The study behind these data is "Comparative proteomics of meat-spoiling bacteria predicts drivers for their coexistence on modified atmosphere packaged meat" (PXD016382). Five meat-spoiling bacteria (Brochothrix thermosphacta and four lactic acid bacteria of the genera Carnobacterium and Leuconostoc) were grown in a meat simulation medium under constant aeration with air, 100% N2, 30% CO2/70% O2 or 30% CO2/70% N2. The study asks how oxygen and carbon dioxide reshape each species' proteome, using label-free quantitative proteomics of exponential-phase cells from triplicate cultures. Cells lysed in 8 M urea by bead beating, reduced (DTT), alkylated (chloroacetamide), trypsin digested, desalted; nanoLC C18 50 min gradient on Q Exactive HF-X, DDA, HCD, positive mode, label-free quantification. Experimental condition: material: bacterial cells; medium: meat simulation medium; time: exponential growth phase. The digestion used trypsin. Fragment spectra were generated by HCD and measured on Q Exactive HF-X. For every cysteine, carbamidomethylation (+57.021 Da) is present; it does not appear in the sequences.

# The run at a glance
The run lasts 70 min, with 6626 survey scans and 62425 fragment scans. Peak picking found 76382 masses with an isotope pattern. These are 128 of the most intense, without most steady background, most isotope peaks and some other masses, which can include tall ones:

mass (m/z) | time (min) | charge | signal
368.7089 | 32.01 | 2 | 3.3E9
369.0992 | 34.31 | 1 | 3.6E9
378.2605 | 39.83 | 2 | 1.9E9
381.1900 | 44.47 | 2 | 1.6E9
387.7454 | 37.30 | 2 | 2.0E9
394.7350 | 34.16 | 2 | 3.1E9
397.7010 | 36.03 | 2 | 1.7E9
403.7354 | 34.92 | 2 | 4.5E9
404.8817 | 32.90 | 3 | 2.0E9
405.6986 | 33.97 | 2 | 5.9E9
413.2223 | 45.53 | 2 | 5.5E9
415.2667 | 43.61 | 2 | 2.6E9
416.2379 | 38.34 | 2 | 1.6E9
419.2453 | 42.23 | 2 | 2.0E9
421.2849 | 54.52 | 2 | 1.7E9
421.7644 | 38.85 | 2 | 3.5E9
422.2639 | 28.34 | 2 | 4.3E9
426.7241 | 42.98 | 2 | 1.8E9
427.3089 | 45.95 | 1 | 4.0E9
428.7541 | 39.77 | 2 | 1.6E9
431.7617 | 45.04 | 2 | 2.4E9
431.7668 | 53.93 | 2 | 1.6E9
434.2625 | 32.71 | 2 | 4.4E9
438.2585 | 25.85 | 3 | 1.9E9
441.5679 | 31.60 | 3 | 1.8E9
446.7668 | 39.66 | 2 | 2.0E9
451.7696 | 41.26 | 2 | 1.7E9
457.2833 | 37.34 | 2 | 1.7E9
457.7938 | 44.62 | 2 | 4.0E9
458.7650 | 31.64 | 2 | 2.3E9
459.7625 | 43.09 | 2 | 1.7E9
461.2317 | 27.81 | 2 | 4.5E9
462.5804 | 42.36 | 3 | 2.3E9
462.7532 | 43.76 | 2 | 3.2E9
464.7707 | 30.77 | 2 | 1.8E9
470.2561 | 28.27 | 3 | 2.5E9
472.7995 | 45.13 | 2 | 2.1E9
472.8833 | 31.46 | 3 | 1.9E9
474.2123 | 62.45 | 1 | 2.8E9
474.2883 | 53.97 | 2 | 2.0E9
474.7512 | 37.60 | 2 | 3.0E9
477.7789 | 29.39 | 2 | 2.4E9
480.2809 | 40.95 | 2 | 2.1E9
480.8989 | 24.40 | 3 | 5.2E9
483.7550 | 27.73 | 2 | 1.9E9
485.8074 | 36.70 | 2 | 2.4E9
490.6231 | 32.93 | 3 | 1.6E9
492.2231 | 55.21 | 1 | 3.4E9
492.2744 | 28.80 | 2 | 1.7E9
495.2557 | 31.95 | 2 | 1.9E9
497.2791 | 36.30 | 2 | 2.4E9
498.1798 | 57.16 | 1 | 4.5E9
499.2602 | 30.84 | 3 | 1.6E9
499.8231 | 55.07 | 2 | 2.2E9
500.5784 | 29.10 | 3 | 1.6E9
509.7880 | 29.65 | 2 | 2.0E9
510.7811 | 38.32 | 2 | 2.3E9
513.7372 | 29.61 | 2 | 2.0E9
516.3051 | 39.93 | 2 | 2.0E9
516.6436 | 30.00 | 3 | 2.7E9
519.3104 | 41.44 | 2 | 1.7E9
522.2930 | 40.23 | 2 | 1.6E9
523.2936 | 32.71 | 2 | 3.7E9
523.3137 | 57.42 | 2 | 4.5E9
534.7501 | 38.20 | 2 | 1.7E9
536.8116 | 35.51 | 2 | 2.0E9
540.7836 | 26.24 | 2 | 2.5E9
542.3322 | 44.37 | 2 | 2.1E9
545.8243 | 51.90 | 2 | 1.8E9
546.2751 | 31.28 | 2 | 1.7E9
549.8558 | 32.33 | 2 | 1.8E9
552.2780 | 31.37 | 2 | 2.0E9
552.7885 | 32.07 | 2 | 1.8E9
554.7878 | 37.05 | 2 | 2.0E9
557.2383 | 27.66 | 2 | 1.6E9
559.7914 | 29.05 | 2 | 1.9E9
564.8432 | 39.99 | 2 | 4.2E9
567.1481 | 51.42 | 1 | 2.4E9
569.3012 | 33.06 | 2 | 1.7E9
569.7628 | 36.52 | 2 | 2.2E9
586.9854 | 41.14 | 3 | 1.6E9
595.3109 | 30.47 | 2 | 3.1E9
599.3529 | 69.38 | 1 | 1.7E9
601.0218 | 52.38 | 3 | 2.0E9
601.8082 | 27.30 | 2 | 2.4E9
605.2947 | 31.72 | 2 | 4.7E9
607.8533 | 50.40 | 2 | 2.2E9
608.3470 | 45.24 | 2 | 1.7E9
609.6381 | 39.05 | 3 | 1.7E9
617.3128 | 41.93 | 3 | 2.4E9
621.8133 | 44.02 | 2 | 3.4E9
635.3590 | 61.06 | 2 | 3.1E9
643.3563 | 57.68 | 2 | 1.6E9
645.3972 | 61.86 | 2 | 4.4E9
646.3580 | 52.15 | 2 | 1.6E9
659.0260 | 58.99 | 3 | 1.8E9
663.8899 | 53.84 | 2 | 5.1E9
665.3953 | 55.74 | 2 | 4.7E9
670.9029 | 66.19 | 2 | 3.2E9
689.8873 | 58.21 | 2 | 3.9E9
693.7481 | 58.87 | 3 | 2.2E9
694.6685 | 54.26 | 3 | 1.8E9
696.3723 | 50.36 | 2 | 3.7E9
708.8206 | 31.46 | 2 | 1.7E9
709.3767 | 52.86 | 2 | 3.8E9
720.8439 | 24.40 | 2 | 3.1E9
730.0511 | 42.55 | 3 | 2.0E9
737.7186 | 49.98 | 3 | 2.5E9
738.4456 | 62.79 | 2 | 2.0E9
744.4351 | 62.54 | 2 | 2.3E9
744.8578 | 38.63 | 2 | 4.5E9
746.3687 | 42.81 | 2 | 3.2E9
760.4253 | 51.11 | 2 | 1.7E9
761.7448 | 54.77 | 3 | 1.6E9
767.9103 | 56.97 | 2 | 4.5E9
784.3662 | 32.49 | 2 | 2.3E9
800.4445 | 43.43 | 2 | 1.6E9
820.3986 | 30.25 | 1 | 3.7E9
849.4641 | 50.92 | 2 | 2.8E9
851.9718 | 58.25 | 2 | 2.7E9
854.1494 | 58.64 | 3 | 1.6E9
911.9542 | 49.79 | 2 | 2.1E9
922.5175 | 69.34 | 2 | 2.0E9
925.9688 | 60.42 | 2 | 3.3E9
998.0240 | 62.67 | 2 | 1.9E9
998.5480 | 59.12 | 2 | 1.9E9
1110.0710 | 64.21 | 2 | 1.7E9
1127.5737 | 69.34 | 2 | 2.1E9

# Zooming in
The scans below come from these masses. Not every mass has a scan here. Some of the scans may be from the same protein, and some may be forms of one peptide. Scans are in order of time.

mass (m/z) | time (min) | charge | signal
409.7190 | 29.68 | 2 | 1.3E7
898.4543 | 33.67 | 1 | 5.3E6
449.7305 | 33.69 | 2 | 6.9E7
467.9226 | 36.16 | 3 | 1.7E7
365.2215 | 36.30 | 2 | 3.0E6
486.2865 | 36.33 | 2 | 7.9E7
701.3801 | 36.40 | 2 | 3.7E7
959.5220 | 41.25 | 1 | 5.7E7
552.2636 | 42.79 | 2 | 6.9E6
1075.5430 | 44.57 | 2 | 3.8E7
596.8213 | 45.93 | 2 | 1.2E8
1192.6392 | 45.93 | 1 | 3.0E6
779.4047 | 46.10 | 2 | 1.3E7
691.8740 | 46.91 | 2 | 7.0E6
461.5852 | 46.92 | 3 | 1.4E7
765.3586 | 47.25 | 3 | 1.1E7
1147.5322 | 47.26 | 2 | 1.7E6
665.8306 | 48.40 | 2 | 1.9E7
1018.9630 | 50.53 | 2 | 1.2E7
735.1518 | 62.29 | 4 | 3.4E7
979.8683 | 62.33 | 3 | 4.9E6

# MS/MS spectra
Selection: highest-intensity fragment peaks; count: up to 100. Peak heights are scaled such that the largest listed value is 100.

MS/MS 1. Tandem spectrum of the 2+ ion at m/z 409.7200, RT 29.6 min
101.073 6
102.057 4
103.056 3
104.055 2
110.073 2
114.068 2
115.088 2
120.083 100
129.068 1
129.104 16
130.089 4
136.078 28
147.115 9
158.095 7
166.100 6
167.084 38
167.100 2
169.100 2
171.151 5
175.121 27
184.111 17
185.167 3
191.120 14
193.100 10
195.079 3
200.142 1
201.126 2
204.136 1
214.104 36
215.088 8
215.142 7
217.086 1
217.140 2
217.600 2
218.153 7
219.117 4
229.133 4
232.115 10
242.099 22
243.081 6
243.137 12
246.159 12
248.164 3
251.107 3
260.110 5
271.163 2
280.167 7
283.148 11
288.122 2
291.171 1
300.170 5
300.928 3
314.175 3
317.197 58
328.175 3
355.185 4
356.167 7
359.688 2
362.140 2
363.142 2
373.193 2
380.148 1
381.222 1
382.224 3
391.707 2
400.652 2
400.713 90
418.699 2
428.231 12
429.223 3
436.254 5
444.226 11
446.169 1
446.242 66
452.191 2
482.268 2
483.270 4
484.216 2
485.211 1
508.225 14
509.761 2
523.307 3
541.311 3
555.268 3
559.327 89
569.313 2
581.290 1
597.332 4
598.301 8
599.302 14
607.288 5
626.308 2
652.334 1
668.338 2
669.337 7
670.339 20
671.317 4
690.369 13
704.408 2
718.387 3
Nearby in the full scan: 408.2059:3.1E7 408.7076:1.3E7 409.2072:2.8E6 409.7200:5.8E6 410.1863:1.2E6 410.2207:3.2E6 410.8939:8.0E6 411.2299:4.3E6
Proposed peptide: QMLEAAR
Assignment confidence: 0.99
Source protein: UDP-glucose 4-epimerase (galE, A0AAW9JYU7)
Peaks accounted for:
m/z 101.073: a1
m/z 102.057: E immonium
m/z 104.055: M immonium
m/z 158.095: y1-NH3
m/z 175.121: y1
m/z 215.142: internal-LE-CO
m/z 229.133: y2-NH3
m/z 232.115: a2
m/z 242.099: b2-H2O
m/z 243.081: b2-NH3
m/z 243.137: internal-LE
m/z 246.159: y2
m/z 260.110: b2
m/z 271.163: y5-H2O^2
m/z 280.167: y5^2
m/z 300.170: y3-NH3
m/z 314.175: internal-LEA
m/z 317.197: y3
m/z 355.185: b3-H2O
m/z 356.167: b3-NH3
m/z 373.193: b3
m/z 400.713: parent-H2O^2
m/z 428.231: y4-H2O
m/z 446.242: y4
m/z 485.211: b4-NH3
m/z 541.311: y5-H2O
m/z 555.268: b5-H2O
m/z 559.327: y5
m/z 626.308: b6-H2O
m/z 690.369: y6

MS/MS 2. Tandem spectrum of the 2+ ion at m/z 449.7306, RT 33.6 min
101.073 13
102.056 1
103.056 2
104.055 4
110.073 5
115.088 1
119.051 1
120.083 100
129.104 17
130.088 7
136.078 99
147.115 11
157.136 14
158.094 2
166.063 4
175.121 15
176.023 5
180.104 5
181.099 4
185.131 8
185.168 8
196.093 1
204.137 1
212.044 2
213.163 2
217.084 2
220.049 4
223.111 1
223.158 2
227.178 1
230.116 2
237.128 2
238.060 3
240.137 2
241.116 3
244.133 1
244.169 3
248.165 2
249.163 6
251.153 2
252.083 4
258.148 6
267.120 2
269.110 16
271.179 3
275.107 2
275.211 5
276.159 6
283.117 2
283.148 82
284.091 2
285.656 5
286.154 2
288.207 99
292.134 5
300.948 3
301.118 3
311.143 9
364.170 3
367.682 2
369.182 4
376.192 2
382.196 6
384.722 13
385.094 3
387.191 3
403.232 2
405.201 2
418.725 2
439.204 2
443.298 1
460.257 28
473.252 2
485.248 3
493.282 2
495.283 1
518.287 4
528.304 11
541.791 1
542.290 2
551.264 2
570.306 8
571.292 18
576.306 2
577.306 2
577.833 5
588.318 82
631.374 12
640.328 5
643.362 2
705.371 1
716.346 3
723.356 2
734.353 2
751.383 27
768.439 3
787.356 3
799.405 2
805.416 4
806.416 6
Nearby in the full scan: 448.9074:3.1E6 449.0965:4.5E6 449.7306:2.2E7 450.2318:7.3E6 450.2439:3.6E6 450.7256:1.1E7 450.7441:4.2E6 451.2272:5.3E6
Proposed peptide: FYQGDIR
Assignment confidence: 0.99
Source protein: UDP-glucose 4-epimerase (galE, A0AAW9JYU7)
Peaks accounted for:
m/z 101.073: Q immonium
m/z 120.083: F immonium
m/z 136.078: Y immonium
m/z 158.094: y1-NH3
m/z 175.121: y1
m/z 271.179: y2-NH3
m/z 283.148: a2
m/z 285.656: y5-H2O^2
m/z 288.207: y2
m/z 292.134: internal-YQ
m/z 301.118: internal-QGD
m/z 311.143: b2
m/z 367.682: y6-NH3^2
m/z 376.192: y6^2
m/z 403.232: y3
m/z 439.204: b3
m/z 460.257: y4
m/z 570.306: y5-H2O
m/z 571.292: y5-NH3
m/z 588.318: y5
m/z 734.353: y6-NH3
m/z 751.383: y6

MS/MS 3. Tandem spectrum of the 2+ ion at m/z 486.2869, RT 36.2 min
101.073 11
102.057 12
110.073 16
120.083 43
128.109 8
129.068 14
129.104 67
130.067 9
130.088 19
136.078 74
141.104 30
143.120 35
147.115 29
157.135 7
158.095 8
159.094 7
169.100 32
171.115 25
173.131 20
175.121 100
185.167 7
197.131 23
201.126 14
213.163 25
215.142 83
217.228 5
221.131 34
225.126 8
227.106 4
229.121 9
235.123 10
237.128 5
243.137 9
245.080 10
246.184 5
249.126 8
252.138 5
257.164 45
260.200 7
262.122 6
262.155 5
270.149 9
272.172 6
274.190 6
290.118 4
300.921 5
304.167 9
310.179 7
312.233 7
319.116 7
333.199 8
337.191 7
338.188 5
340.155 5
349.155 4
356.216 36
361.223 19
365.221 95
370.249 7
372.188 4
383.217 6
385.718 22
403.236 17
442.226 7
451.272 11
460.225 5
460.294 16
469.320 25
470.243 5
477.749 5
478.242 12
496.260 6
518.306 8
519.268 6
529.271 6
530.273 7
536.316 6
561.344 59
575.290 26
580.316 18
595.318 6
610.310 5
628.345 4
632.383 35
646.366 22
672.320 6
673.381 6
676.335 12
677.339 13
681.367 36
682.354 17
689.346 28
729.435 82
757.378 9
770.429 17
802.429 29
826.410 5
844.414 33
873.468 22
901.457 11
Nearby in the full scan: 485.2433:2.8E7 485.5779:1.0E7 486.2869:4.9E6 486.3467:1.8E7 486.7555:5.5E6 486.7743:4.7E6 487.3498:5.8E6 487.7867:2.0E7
Proposed peptide: EIPATVVSR
Assignment confidence: 0.99
Source protein: UDP-glucose 4-epimerase (galE, A0AAW9JYU7)
Peaks accounted for:
m/z 102.057: a1
m/z 158.095: y1-NH3
m/z 175.121: y1
m/z 215.142: a2
m/z 225.126: b2-H2O
m/z 243.137: b2
m/z 252.138: internal-PAT-H2O
m/z 262.155: y2
m/z 270.149: internal-PAT
m/z 272.172: y5-H2O^2
m/z 356.216: y7-H2O^2
m/z 361.223: y3
m/z 365.221: y7^2
m/z 460.294: y4
m/z 561.344: y5
m/z 632.383: y6
m/z 729.435: y7
Probable second peptide in the scan: AGYTEIYR [z=2] - b2 129.068, y2 338.188, y3 451.272, y4 580.316, y5 681.367, y7 901.457

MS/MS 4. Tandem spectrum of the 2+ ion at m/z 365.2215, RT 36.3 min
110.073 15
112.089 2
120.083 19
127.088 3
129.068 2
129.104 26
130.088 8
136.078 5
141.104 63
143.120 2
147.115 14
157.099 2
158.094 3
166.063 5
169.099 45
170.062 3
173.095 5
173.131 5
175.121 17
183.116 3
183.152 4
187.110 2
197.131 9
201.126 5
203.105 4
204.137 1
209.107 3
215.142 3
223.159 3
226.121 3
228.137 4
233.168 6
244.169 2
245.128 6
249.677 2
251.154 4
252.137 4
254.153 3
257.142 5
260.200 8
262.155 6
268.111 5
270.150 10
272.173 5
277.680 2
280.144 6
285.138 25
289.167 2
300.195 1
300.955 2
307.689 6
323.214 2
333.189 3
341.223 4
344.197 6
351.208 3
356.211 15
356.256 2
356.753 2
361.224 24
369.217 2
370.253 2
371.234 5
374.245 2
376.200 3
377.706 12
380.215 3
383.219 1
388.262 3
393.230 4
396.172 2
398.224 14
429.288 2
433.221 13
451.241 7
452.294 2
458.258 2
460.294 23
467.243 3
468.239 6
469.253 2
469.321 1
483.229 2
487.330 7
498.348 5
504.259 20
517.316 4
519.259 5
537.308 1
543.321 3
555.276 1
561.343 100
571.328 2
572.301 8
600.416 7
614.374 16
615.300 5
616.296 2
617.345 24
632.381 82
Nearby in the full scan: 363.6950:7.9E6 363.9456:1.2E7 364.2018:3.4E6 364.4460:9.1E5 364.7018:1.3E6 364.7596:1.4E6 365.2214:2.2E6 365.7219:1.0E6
Compared with scan 3, the neutral mass is about 242.13 Da lighter. The two peak together, so the shorter may have broken off the longer in the ion source. The peaks in common include that scan's y1, y2, y3, y4, y5 and y6.
Proposed peptide: PATVVSR
Assignment confidence: 0.99
Source protein: UDP-glucose 4-epimerase (galE, A0AAW9JYU7)
Peaks accounted for:
m/z 112.089: R-NH3 immonium
m/z 141.104: a2
m/z 158.094: y1-NH3
m/z 169.099: b2
m/z 173.095: internal-AT
m/z 173.131: internal-TV-CO
m/z 175.121: y1
m/z 183.116: internal-TV-H2O
m/z 187.110: internal-VS
m/z 201.126: internal-TV
m/z 245.128: y2-NH3
m/z 252.137: b3-H2O
m/z 262.155: y2
m/z 270.150: b3
m/z 272.173: y5-H2O^2
m/z 300.195: internal-TVV
m/z 307.689: y6-H2O^2
m/z 341.223: a4
m/z 344.197: y3-NH3
m/z 351.208: b4-H2O
m/z 361.224: y3
m/z 369.217: b4
m/z 371.234: internal-ATVV
m/z 460.294: y4
m/z 537.308: b6-H2O
m/z 561.343: y5
m/z 614.374: y6-H2O
m/z 632.381: y6

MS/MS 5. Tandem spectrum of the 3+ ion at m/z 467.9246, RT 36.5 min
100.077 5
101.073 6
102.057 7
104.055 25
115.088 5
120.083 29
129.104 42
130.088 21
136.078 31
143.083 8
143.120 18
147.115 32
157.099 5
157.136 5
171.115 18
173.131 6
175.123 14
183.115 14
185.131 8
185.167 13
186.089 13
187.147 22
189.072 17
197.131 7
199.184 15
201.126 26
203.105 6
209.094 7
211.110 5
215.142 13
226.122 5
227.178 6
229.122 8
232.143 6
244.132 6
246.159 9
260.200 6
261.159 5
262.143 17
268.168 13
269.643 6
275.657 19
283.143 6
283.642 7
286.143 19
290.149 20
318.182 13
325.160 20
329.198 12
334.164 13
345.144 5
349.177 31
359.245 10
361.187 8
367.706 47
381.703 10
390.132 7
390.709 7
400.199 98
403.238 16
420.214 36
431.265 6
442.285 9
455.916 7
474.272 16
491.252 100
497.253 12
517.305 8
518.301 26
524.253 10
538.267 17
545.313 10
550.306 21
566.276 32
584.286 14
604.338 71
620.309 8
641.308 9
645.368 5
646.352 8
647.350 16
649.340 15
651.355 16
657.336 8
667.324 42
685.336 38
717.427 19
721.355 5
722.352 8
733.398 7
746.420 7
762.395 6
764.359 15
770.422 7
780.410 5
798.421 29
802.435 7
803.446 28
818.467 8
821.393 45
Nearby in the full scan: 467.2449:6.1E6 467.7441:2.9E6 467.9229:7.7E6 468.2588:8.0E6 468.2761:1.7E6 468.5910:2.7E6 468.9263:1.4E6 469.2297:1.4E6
Proposed peptide: RAGDPSTLIAASDK
Assignment confidence: 0.99
Source protein: UDP-glucose 4-epimerase (galE, A0AAW9JYU7)
Peaks accounted for:
m/z 129.104: y1-H2O
m/z 130.088: y1-NH3
m/z 147.115: y1
m/z 244.132: y2-H2O
m/z 262.143: y2
m/z 283.642: b6-H2O^2
m/z 334.164: b7-H2O^2
m/z 345.144: internal-AASD
m/z 349.177: y3
m/z 390.709: b8-H2O^2
m/z 400.199: b4
m/z 420.214: y4
m/z 491.252: y5
m/z 497.253: b5
m/z 566.276: b6-H2O
m/z 584.286: b6
m/z 604.338: y6
m/z 657.336: a7
m/z 667.324: b7-H2O
m/z 685.336: b7
m/z 717.427: y7
m/z 770.422: a8
m/z 780.410: b8-H2O
m/z 798.421: b8
m/z 818.467: y8
Probable second peptide in the scan: LGDMSLGNK [z=2] - b2 171.115, y2 261.159, b3 286.143, y3 318.182, y4 431.265, y5 518.301, y6 649.340, y8 821.393

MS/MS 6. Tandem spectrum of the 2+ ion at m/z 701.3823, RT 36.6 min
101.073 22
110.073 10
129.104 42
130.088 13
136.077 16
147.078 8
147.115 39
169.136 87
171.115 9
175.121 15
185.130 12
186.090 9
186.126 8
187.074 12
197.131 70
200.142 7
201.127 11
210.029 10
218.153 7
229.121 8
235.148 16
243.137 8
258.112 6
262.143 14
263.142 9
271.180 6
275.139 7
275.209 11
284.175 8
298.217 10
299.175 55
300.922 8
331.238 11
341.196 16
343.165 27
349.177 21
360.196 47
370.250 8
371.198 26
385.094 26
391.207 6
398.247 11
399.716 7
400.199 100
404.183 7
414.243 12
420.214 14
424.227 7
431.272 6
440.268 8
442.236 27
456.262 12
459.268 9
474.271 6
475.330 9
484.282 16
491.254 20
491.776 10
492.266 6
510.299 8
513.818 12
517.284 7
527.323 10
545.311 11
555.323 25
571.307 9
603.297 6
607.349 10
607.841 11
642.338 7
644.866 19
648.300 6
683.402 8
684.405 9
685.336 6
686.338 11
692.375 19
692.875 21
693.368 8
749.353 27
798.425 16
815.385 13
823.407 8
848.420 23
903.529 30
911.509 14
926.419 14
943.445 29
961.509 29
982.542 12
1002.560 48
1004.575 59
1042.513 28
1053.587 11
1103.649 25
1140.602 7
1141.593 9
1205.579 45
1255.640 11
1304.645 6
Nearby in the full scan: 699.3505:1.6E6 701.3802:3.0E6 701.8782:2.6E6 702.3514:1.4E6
Same neutral mass as scan 5, in a different charge state and at about the same time. Recurring here: scan 5's b4, b7, b8, y1, y2, y3, y4 and y5.
Proposed peptide: RAGDPSTLIAASDK
Assignment confidence: 0.99
Source protein: UDP-glucose 4-epimerase (galE, A0AAW9JYU7)
Peaks accounted for:
m/z 129.104: y1-H2O
m/z 130.088: y1-NH3
m/z 147.115: y1
m/z 262.143: y2
m/z 298.217: internal-LIA
m/z 349.177: y3
m/z 391.207: b8-NH3^2
m/z 399.716: b8^2
m/z 400.199: b4
m/z 420.214: y4
m/z 456.262: b9^2
m/z 491.254: y5
m/z 491.776: b10^2
m/z 685.336: b7
m/z 692.375: parent-H2O^2
m/z 692.875: parent-NH3^2
m/z 798.425: b8
m/z 911.509: b9
m/z 982.542: b10
m/z 1002.560: y10
m/z 1053.587: b11
m/z 1140.602: b12
m/z 1255.640: b13

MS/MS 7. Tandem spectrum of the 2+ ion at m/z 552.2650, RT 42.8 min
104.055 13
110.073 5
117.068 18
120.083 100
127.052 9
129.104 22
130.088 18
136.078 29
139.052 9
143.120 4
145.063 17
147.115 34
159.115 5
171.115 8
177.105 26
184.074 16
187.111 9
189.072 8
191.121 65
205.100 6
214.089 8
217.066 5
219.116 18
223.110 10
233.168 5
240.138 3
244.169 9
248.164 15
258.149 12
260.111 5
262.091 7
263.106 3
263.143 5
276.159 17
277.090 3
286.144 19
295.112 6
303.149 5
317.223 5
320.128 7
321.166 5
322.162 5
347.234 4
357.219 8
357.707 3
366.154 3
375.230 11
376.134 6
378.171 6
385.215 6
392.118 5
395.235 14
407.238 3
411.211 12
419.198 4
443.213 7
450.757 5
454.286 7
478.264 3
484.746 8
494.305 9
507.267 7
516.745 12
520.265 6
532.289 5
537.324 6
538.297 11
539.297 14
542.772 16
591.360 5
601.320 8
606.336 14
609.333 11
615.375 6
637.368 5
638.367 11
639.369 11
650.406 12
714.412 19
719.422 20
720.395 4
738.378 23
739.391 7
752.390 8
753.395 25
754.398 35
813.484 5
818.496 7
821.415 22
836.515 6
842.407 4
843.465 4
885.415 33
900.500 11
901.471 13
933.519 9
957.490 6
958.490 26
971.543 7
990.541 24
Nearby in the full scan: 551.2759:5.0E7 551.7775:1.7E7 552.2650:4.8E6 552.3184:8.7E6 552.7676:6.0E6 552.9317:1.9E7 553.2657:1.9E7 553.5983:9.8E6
Proposed peptide: AFM[Oxidation]EDVFTK
Assignment confidence: 0.99
Source protein: UDP-glucose 4-epimerase (galE, A0AAW9JYU7)
Peaks accounted for:
m/z 104.055: M immonium
m/z 120.083: F immonium
m/z 129.104: y1-H2O
m/z 130.088: y1-NH3
m/z 147.115: y1
m/z 191.121: a2
m/z 219.116: b2
m/z 248.164: y2
m/z 366.154: b3
m/z 392.118: internal-M[Oxidation]ED
m/z 395.235: y3
m/z 411.211: y7-CH4SO^2
m/z 443.213: y7^2
m/z 484.746: y8-CH4SO^2
m/z 494.305: y4
m/z 516.745: y8^2
m/z 520.265: parent-CH4SO^2
m/z 609.333: y5
m/z 738.378: y6
m/z 821.415: y7-CH4SO
m/z 885.415: y7
Probable second peptide in the scan: GSGFDVYVEK [z=2] - b2 145.063, y2 276.159, y3 375.230, y4 538.297, y5 637.368, y6 752.390

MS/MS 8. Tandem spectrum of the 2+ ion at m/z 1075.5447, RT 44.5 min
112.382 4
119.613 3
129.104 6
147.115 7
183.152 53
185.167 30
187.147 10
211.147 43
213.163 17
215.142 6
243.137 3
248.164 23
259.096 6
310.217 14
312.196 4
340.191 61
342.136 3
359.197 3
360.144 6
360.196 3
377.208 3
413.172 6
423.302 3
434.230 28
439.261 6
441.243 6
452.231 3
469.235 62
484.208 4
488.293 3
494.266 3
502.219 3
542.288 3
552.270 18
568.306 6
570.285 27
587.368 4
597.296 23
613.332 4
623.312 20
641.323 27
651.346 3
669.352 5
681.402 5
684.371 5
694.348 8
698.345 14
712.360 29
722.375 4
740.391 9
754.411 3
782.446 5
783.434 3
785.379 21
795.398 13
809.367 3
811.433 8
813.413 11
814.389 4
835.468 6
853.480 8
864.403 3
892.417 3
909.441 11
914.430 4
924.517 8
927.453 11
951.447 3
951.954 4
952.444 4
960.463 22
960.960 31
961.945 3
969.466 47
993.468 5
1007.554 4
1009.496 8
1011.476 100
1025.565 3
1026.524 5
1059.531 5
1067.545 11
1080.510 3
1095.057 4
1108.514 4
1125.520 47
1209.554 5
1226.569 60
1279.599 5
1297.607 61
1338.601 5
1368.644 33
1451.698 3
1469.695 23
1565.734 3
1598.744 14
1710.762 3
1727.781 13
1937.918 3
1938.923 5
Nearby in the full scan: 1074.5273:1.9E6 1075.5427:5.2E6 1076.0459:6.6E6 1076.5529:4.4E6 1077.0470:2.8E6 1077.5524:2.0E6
Proposed peptide: VIPIEETAATNPESTYGETK
Assignment confidence: 0.99
Source protein: UDP-glucose 4-epimerase (galE, A0AAW9JYU7)
Peaks accounted for:
m/z 129.104: y1-H2O
m/z 147.115: y1
m/z 183.152: internal-IP-CO
m/z 185.167: a2
m/z 211.147: internal-IP
m/z 213.163: b2
m/z 215.142: internal-IE-CO
m/z 243.137: internal-IE
m/z 248.164: y2
m/z 259.096: internal-EE
m/z 310.217: b3
m/z 340.191: internal-PIE
m/z 342.136: internal-EET-H2O
m/z 359.197: y3-H2O
m/z 360.144: internal-EET
m/z 377.208: y3
m/z 423.302: b4
m/z 434.230: y4
m/z 469.235: internal-PIEE
m/z 570.285: internal-PIEET
m/z 597.296: y5
m/z 641.323: internal-PIEETA
m/z 698.345: y6
m/z 782.446: b7
m/z 785.379: y7
m/z 835.468: b8-H2O
m/z 853.480: b8
m/z 864.403: y16^2
m/z 914.430: y8
m/z 924.517: b9
m/z 960.463: y18-H2O^2
m/z 960.960: y18-NH3^2
m/z 969.466: y18^2
m/z 993.468: y9-H2O
m/z 1007.554: b10-H2O
m/z 1011.476: y9
m/z 1025.565: b10
m/z 1125.520: y10
m/z 1226.569: y11
m/z 1279.599: y12-H2O
m/z 1297.607: y12
m/z 1368.644: y13
m/z 1469.695: y14
m/z 1598.744: y15
m/z 1710.762: y16-NH3
m/z 1727.781: y16
m/z 1937.918: y18
m/z 1938.923: y18+i

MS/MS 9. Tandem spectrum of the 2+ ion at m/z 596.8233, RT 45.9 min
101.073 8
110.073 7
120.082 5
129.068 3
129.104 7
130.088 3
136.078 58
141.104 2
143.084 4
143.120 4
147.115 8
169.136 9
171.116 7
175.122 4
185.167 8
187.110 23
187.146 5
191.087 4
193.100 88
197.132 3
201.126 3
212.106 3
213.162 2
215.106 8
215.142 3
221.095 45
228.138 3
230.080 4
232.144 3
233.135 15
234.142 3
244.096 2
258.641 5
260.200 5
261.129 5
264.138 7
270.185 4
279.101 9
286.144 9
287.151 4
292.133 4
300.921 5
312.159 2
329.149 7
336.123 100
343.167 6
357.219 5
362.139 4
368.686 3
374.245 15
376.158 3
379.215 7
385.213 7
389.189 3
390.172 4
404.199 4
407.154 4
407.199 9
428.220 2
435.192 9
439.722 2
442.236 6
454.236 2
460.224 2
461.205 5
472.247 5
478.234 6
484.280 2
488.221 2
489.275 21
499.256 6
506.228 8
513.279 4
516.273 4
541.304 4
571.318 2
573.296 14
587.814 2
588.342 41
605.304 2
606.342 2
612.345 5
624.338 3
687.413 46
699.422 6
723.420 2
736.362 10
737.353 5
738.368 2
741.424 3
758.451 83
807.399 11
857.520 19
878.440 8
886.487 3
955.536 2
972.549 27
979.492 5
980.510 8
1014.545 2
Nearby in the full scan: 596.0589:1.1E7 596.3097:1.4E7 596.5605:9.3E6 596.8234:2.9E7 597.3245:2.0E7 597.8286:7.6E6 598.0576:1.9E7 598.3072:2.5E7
Proposed peptide: GYDVAVVDNLK
Assignment confidence: 0.99
Source protein: UDP-glucose 4-epimerase (galE, A0AAW9JYU7)
Peaks accounted for:
m/z 129.104: y1-H2O
m/z 130.088: y1-NH3
m/z 136.078: Y immonium
m/z 143.120: internal-VA-CO
m/z 147.115: y1
m/z 171.116: internal-VA
m/z 187.110: internal-DV-CO
m/z 193.100: a2
m/z 215.106: internal-DV
m/z 221.095: b2
m/z 228.138: internal-NL
m/z 230.080: internal-DN
m/z 260.200: y2
m/z 270.185: internal-VAV
m/z 279.101: internal-YD
m/z 286.144: internal-DVA
m/z 329.149: internal-VDN
m/z 336.123: b3
m/z 343.167: internal-DNL
m/z 357.219: y3-NH3
m/z 374.245: y3
m/z 385.213: internal-DVAV
m/z 407.199: a4
m/z 428.220: internal-VVDN
m/z 435.192: b4
m/z 442.236: internal-VDNL
m/z 472.247: y4-NH3
m/z 478.234: a5
m/z 488.221: b5-H2O
m/z 489.275: y4
m/z 506.228: b5
m/z 571.318: y5-NH3
m/z 587.814: parent-H2O^2
m/z 588.342: y5
m/z 605.304: b6
m/z 687.413: y6
m/z 741.424: y7-NH3
m/z 758.451: y7
m/z 857.520: y8
m/z 972.549: y9
Probable second peptide in the scan: M[Oxidation]LDLQRPIYQQTAAYGHFGR [z=4] - y1 175.122, y2 232.144, b2 261.129, b3 376.158, y3 379.215, y4 516.273, y5 573.296, y6 736.362, y7 807.399, y8 878.440, y9 979.492

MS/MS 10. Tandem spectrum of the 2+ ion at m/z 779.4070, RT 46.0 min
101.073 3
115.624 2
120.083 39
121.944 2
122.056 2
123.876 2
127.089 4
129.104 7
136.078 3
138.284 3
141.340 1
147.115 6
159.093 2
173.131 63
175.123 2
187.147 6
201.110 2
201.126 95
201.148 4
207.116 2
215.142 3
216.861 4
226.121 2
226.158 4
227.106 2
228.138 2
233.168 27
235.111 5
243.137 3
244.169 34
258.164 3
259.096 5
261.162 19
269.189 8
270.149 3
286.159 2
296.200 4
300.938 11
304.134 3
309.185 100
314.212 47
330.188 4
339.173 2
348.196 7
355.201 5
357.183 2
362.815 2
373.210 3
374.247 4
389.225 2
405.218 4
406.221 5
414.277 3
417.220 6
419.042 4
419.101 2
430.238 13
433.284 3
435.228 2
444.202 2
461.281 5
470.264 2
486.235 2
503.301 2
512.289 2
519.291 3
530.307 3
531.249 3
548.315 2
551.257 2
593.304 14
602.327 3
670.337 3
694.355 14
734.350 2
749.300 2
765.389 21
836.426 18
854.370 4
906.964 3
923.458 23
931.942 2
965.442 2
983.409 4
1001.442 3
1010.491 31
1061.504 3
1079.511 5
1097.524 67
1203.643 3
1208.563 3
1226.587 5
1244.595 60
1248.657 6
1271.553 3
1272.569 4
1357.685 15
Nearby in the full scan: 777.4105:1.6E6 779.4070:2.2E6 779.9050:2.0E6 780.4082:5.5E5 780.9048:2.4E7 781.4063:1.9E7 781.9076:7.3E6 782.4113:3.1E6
Proposed peptide: SIIFSSSAATYGEPK
Assignment confidence: 0.99
Source protein: UDP-glucose 4-epimerase (galE, A0AAW9JYU7)
Peaks accounted for:
m/z 120.083: F immonium
m/z 129.104: y1-H2O
m/z 136.078: Y immonium
m/z 147.115: y1
m/z 173.131: a2
m/z 201.126: b2
m/z 207.116: internal-FS-CO
m/z 226.158: y2-H2O
m/z 227.106: internal-EP
m/z 233.168: internal-IF-CO
m/z 235.111: internal-FS
m/z 244.169: y2
m/z 261.162: internal-IF
m/z 296.200: b3-H2O
m/z 314.212: b3
m/z 330.188: internal-IFS-H2O
m/z 348.196: internal-IFS
m/z 355.201: y3-H2O
m/z 373.210: y3
m/z 374.247: internal-IIF
m/z 430.238: y4
m/z 433.284: a4
m/z 435.228: internal-IFSS
m/z 461.281: b4
m/z 530.307: b5-H2O
m/z 548.315: b5
m/z 593.304: y5
m/z 670.337: y13-H2O^2
m/z 694.355: y6
m/z 765.389: y7
m/z 836.426: y8
m/z 923.458: y9
m/z 1010.491: y10
m/z 1079.511: y11-H2O
m/z 1097.524: y11
m/z 1226.587: y12-H2O
m/z 1244.595: y12
m/z 1357.685: y13

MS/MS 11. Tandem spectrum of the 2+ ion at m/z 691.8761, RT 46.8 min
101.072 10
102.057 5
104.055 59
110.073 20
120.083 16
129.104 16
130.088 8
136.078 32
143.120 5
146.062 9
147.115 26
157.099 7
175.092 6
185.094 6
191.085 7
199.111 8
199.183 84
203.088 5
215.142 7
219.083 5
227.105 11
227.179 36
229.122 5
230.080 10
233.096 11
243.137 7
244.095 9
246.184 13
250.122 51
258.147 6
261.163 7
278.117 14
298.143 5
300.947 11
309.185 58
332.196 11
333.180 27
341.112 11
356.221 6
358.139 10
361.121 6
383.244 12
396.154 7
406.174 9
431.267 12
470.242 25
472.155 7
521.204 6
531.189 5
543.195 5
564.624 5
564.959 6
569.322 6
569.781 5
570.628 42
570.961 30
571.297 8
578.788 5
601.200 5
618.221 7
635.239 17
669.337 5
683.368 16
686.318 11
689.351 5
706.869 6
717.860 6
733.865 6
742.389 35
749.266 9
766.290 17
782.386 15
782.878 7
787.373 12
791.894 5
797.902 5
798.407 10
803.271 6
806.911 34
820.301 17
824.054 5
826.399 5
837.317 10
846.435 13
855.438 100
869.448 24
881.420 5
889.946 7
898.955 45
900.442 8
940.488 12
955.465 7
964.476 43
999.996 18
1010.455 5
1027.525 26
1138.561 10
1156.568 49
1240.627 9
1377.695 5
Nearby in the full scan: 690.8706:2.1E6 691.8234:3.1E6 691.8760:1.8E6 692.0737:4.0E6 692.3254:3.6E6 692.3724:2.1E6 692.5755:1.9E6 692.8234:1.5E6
Proposed peptide: IIESAWNWHVK
Assignment confidence: 0.99
Source protein: UDP-glucose 4-epimerase (galE, A0AAW9JYU7)
Peaks accounted for:
m/z 102.057: E immonium
m/z 110.073: H immonium
m/z 129.104: y1-H2O
m/z 130.088: y1-NH3
m/z 147.115: y1
m/z 199.183: a2
m/z 227.179: b2
m/z 246.184: y2
m/z 356.221: b3
m/z 383.244: y3
m/z 569.322: y4
m/z 569.781: y9-H2O^2
m/z 578.788: y9^2
m/z 683.368: y5
m/z 869.448: y6
m/z 940.488: y7
m/z 1027.525: y8
m/z 1138.561: y9-H2O
m/z 1156.568: y9

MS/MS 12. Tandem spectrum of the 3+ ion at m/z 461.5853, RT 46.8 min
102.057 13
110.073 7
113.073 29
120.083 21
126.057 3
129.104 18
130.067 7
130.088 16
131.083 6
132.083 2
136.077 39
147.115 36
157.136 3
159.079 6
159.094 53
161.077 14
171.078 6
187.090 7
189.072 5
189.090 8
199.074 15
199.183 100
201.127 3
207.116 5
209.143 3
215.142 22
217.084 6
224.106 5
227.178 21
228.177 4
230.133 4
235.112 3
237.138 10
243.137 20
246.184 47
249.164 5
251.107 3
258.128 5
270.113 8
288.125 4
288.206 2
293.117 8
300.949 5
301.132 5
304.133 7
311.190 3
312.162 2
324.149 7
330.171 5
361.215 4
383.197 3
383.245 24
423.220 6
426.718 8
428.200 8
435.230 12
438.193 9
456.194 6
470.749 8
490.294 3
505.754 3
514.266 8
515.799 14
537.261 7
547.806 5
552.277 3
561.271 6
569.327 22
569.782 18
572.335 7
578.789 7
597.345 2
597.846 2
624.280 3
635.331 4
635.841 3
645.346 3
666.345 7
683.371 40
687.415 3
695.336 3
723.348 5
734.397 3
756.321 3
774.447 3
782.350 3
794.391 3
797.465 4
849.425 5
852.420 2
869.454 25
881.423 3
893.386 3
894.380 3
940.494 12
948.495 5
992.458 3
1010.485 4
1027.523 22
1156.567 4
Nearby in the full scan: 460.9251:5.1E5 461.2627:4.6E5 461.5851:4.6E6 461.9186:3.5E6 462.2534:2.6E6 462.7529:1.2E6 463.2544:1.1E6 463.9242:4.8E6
The same neutral mass as scan 11, at another charge and at about the same time. The peaks in common include that scan's y3, y4, y5, y6, y7, y8, y9 and y9^2.
Proposed peptide: IIESAWNWHVK
Assignment confidence: 0.99
Source protein: UDP-glucose 4-epimerase (galE, A0AAW9JYU7)
Peaks accounted for:
m/z 102.057: E immonium
m/z 110.073: H immonium
m/z 129.104: y1-H2O
m/z 130.088: y1-NH3
m/z 131.083: internal-SA-CO
m/z 147.115: y1
m/z 159.079: internal-SA
m/z 159.094: W immonium
m/z 189.090: internal-ES-CO
m/z 199.074: internal-ES-H2O
m/z 199.183: a2
m/z 209.143: internal-HV-CO
m/z 215.142: internal-IE-CO
m/z 217.084: internal-ES
m/z 227.178: b2
m/z 230.133: internal-AW-CO
m/z 237.138: internal-HV
m/z 243.137: internal-IE
m/z 246.184: y2
m/z 258.128: internal-AW
m/z 270.113: internal-ESA-H2O
m/z 288.125: internal-ESA
m/z 301.132: internal-WN
m/z 312.162: internal-IES-H2O
m/z 324.149: internal-WH
m/z 330.171: internal-IES
m/z 383.245: y3
m/z 423.220: internal-WHV
m/z 426.718: y6-NH3^2
m/z 435.230: y6^2
m/z 438.193: internal-NWH
m/z 470.749: y7^2
m/z 505.754: y8-NH3^2
m/z 514.266: y8^2
m/z 537.261: internal-NWHV
m/z 569.327: y4
m/z 569.782: y9-H2O^2
m/z 578.789: y9^2
m/z 624.280: internal-WNWH
m/z 635.331: y10^2
m/z 666.345: y5-NH3
m/z 683.371: y5
m/z 852.420: y6-NH3
m/z 869.454: y6
m/z 940.494: y7
m/z 1027.523: y8
m/z 1156.567: y9

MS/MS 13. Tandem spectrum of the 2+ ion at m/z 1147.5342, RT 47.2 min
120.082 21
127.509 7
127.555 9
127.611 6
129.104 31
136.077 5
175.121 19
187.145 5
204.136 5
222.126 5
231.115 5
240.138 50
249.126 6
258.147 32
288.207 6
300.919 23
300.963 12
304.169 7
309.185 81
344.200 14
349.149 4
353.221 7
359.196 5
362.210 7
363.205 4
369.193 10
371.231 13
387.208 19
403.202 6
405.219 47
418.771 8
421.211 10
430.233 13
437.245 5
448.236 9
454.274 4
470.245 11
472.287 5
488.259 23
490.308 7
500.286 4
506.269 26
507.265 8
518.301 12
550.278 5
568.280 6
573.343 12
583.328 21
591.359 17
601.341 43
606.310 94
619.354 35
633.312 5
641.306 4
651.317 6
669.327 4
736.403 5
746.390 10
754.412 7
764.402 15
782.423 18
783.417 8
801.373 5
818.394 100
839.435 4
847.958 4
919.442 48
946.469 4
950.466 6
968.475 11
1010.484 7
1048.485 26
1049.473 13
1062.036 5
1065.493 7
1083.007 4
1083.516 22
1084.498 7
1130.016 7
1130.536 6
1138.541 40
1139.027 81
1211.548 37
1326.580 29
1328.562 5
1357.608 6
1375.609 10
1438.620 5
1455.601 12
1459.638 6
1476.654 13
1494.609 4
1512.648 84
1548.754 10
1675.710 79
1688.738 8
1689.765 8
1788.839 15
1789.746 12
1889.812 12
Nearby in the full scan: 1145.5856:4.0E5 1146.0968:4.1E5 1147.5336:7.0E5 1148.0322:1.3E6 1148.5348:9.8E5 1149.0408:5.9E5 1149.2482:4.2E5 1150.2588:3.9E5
Proposed peptide: EKFTIYGEDYETPDGTCIR
Assignment confidence: 0.99
Source protein: UDP-glucose 4-epimerase (galE, A0AAW9JYU7)
Peaks accounted for:
m/z 120.082: F immonium
m/z 136.077: Y immonium
m/z 175.121: y1
m/z 231.115: internal-FT-H2O
m/z 240.138: b2-H2O
m/z 249.126: internal-FT
m/z 258.147: b2
m/z 288.207: y2
m/z 344.200: internal-FTI-H2O
m/z 362.210: internal-FTI
m/z 387.208: b3-H2O
m/z 405.219: b3
m/z 448.236: y3
m/z 488.259: b4-H2O
m/z 490.308: internal-KFTI
m/z 506.269: b4
m/z 591.359: a5
m/z 601.341: b5-H2O
m/z 606.310: y5
m/z 619.354: b5
m/z 764.402: b6-H2O
m/z 782.423: b6
m/z 801.373: y7-NH3
m/z 818.394: y7
m/z 839.435: b7
m/z 919.442: y8
m/z 950.466: b8-H2O
m/z 968.475: b8
m/z 1048.485: y9
m/z 1065.493: b9-H2O
m/z 1083.007: y18^2
m/z 1083.516: b9
m/z 1138.541: parent-H2O^2
m/z 1139.027: parent-NH3^2
m/z 1211.548: y10
m/z 1326.580: y11
m/z 1357.608: b11-H2O
m/z 1375.609: b11
m/z 1455.601: y12
m/z 1459.638: b12-NH3
m/z 1476.654: b12
m/z 1512.648: y13
m/z 1675.710: y14
m/z 1688.738: b14

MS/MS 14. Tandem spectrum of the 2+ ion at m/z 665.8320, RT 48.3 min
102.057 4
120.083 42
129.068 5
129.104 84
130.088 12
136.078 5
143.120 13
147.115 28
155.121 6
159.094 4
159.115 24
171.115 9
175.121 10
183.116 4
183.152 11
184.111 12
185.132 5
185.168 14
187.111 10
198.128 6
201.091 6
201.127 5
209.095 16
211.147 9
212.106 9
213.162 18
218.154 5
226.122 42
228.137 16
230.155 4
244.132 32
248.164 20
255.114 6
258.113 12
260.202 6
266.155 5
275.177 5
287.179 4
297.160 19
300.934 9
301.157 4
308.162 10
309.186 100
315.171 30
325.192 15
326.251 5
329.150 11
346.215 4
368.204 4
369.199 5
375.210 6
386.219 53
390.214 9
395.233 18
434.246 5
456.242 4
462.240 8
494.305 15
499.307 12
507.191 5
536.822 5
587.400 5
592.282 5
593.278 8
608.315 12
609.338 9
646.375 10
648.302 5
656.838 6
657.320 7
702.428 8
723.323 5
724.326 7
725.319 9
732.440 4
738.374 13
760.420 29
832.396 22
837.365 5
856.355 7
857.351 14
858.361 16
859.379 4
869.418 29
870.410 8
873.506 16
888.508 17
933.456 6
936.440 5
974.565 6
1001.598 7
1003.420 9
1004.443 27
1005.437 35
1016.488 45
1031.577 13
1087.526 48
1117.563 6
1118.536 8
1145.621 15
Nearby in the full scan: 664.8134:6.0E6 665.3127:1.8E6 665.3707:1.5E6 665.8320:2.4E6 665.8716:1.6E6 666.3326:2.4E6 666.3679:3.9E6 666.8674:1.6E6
Compared with scan 7, the neutral mass is about 227.13 Da heavier. The peaks in common include scan 7's y1, y2, y3, y4, y5 and y6. Moved by the same mass: scan 7's b3 to 593.278 (b5 here).
Proposed peptide: DKAFMEDVFTK
Assignment confidence: 0.99
Source protein: UDP-glucose 4-epimerase (galE, A0AAW9JYU7)
Peaks accounted for:
m/z 102.057: E immonium
m/z 120.083: F immonium
m/z 129.104: y1-H2O
m/z 130.088: y1-NH3
m/z 147.115: y1
m/z 226.122: b2-H2O
m/z 230.155: y2-H2O
m/z 244.132: b2
m/z 248.164: y2
m/z 297.160: b3-H2O
m/z 315.171: b3
m/z 395.233: y3
m/z 434.246: a4
m/z 462.240: b4
m/z 494.305: y4
m/z 593.278: b5
m/z 608.315: y10^2
m/z 609.338: y5
m/z 657.320: parent-NH3^2
m/z 738.374: y6
m/z 869.418: y7
m/z 1016.488: y8
m/z 1087.526: y9
Probable second peptide in the scan: SVNGTLNFIPNR [z=2] - y1 175.121, b2 187.111, b3 301.157, y3 386.219, y4 499.307, y5 646.375, y6 760.420, y7 873.506, y9 1031.577, y10 1145.621

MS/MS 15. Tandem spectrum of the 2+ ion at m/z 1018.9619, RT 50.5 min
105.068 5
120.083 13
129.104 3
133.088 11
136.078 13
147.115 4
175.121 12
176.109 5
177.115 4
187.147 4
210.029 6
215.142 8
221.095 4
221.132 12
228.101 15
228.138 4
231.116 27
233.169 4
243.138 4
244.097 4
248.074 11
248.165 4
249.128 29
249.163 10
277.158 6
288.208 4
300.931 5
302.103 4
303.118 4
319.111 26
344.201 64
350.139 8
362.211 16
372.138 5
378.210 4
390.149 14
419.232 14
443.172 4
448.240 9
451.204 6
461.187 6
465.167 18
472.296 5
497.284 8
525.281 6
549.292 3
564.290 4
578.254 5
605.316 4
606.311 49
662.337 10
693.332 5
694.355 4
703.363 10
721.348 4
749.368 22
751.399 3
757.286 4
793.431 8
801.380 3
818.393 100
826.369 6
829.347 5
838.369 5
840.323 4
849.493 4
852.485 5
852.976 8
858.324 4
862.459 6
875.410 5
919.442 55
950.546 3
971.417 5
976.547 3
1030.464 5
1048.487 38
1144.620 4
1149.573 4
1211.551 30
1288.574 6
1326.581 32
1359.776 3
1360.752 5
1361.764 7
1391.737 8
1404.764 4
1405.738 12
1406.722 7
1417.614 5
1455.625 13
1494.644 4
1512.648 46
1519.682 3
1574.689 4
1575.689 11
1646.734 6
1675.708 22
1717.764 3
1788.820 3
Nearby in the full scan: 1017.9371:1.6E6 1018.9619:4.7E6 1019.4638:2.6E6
Relative to scan 13, this peptide measures about 257.14 Da lighter. The peaks in common include scan 13's y7, y8, y9, y10, y11, y12, y13 and y14. Shifted by that mass: scan 13's b4 to 249.128 (b2 here), b5 to 362.211 (b3 here), b6 to 525.281 (b4 here), b9 to 826.369 (b7 here).
Proposed peptide: FTIYGEDYETPDGTCIR
Assignment confidence: 0.99
Source protein: UDP-glucose 4-epimerase (galE, A0AAW9JYU7)
Peaks accounted for:
m/z 120.083: F immonium
m/z 136.078: Y immonium
m/z 175.121: y1
m/z 187.147: internal-TI-CO
m/z 215.142: internal-TI
m/z 221.095: internal-YG
m/z 221.132: a2
m/z 231.116: b2-H2O
m/z 249.128: b2
m/z 249.163: internal-IY-CO
m/z 277.158: internal-IY
m/z 288.208: y2
m/z 302.103: internal-GED
m/z 319.111: internal-GTC
m/z 344.201: b3-H2O
m/z 350.139: internal-YGE
m/z 362.211: b3
m/z 378.210: internal-TIY
m/z 448.240: y3
m/z 465.167: internal-YGED
m/z 497.284: a4
m/z 525.281: b4
m/z 549.292: y4
m/z 564.290: b5-H2O
m/z 606.311: y5
m/z 693.332: b6-H2O
m/z 818.393: y7
m/z 826.369: b7
m/z 829.347: y14-H2O^2
m/z 919.442: y8
m/z 1048.487: y9
m/z 1211.551: y10
m/z 1326.581: y11
m/z 1455.625: y12
m/z 1494.644: y13-H2O
m/z 1512.648: y13
m/z 1675.708: y14

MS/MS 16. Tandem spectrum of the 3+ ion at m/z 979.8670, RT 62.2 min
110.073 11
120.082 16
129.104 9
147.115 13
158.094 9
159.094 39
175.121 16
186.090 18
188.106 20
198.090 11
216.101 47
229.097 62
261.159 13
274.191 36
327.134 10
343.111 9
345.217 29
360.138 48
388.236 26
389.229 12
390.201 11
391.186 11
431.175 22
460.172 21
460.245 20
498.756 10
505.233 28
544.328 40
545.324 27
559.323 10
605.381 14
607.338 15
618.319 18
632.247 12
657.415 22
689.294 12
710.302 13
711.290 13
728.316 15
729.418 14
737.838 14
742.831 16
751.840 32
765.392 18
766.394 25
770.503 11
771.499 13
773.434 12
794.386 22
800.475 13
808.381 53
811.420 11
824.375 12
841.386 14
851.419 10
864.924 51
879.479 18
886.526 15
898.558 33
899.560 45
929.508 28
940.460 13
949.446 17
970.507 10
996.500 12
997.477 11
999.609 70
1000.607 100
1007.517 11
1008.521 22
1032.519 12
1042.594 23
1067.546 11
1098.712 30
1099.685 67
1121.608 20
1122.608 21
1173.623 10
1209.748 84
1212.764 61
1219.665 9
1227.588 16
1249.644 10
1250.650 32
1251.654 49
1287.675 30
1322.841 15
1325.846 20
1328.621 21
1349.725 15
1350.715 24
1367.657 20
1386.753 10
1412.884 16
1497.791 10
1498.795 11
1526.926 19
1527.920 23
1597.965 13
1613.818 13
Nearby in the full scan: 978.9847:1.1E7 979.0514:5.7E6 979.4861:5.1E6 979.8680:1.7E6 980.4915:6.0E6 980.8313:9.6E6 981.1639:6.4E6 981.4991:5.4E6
Proposed peptide: LDGTIGEDHNPESHLLPLILQTALGQR
Assignment confidence: 0.90
Source protein: a variant or close relative of UDP-glucose 4-epimerase (galE, A0AAW9JYU7)
Peaks accounted for:
m/z 110.073: H immonium
m/z 158.094: y1-NH3
m/z 175.121: y1
m/z 544.328: y5
m/z 605.381: y11^2
m/z 742.831: b14-H2O^2
m/z 751.840: b14^2
m/z 773.434: y7
m/z 808.381: b15^2
m/z 864.924: b16^2
m/z 886.526: y8
m/z 999.609: y9
m/z 1209.748: y11
m/z 1219.665: y22^2
m/z 1322.841: y12
Probable second peptide in the scan: HVEAGIGFNAANGEWVNMIEAGIVDPTK [z=3] - y1 147.115, y3 345.217, y4 460.245, b8 811.420, y9 929.508, b10 996.500, y10 1042.594, b11 1067.546, y12 1287.675, b14 1367.657, y13 1386.753

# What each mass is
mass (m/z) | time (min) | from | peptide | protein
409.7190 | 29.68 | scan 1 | QMLEAAR | galE
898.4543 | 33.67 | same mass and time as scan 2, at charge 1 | FYQGDIR | galE
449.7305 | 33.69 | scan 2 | FYQGDIR | galE
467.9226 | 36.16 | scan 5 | RAGDPSTLIAASDK | galE
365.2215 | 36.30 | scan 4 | PATVVSR | galE
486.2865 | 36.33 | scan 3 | EIPATVVSR | galE
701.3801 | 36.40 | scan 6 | RAGDPSTLIAASDK | galE
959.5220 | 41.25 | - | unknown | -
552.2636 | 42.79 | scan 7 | AFM[Oxidation]EDVFTK | galE
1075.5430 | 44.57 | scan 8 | VIPIEETAATNPESTYGETK | galE
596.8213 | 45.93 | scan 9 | GYDVAVVDNLK | galE
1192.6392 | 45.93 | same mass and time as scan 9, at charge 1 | GYDVAVVDNLK | galE
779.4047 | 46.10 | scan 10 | SIIFSSSAATYGEPK | galE
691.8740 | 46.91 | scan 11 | IIESAWNWHVK | galE
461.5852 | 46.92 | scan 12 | IIESAWNWHVK | galE
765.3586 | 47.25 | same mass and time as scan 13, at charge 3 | EKFTIYGEDYETPDGTCIR | galE
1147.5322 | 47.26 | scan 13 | EKFTIYGEDYETPDGTCIR | galE
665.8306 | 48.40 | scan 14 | DKAFMEDVFTK | galE
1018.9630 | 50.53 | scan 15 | FTIYGEDYETPDGTCIR | galE
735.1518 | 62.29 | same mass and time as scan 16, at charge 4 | LDGTIGEDHNPESHLLPLILQTALGQR | a variant or close relative of galE
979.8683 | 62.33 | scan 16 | LDGTIGEDHNPESHLLPLILQTALGQR | a variant or close relative of galE

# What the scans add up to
- Scans 1, 2, 3, 4, 5, 6, 7, 8, 9, 10, 11, 12, 13, 14, 15 and 16: 14 peptides of UDP-glucose 4-epimerase (galE, A0AAW9JYU7) or of its close relatives.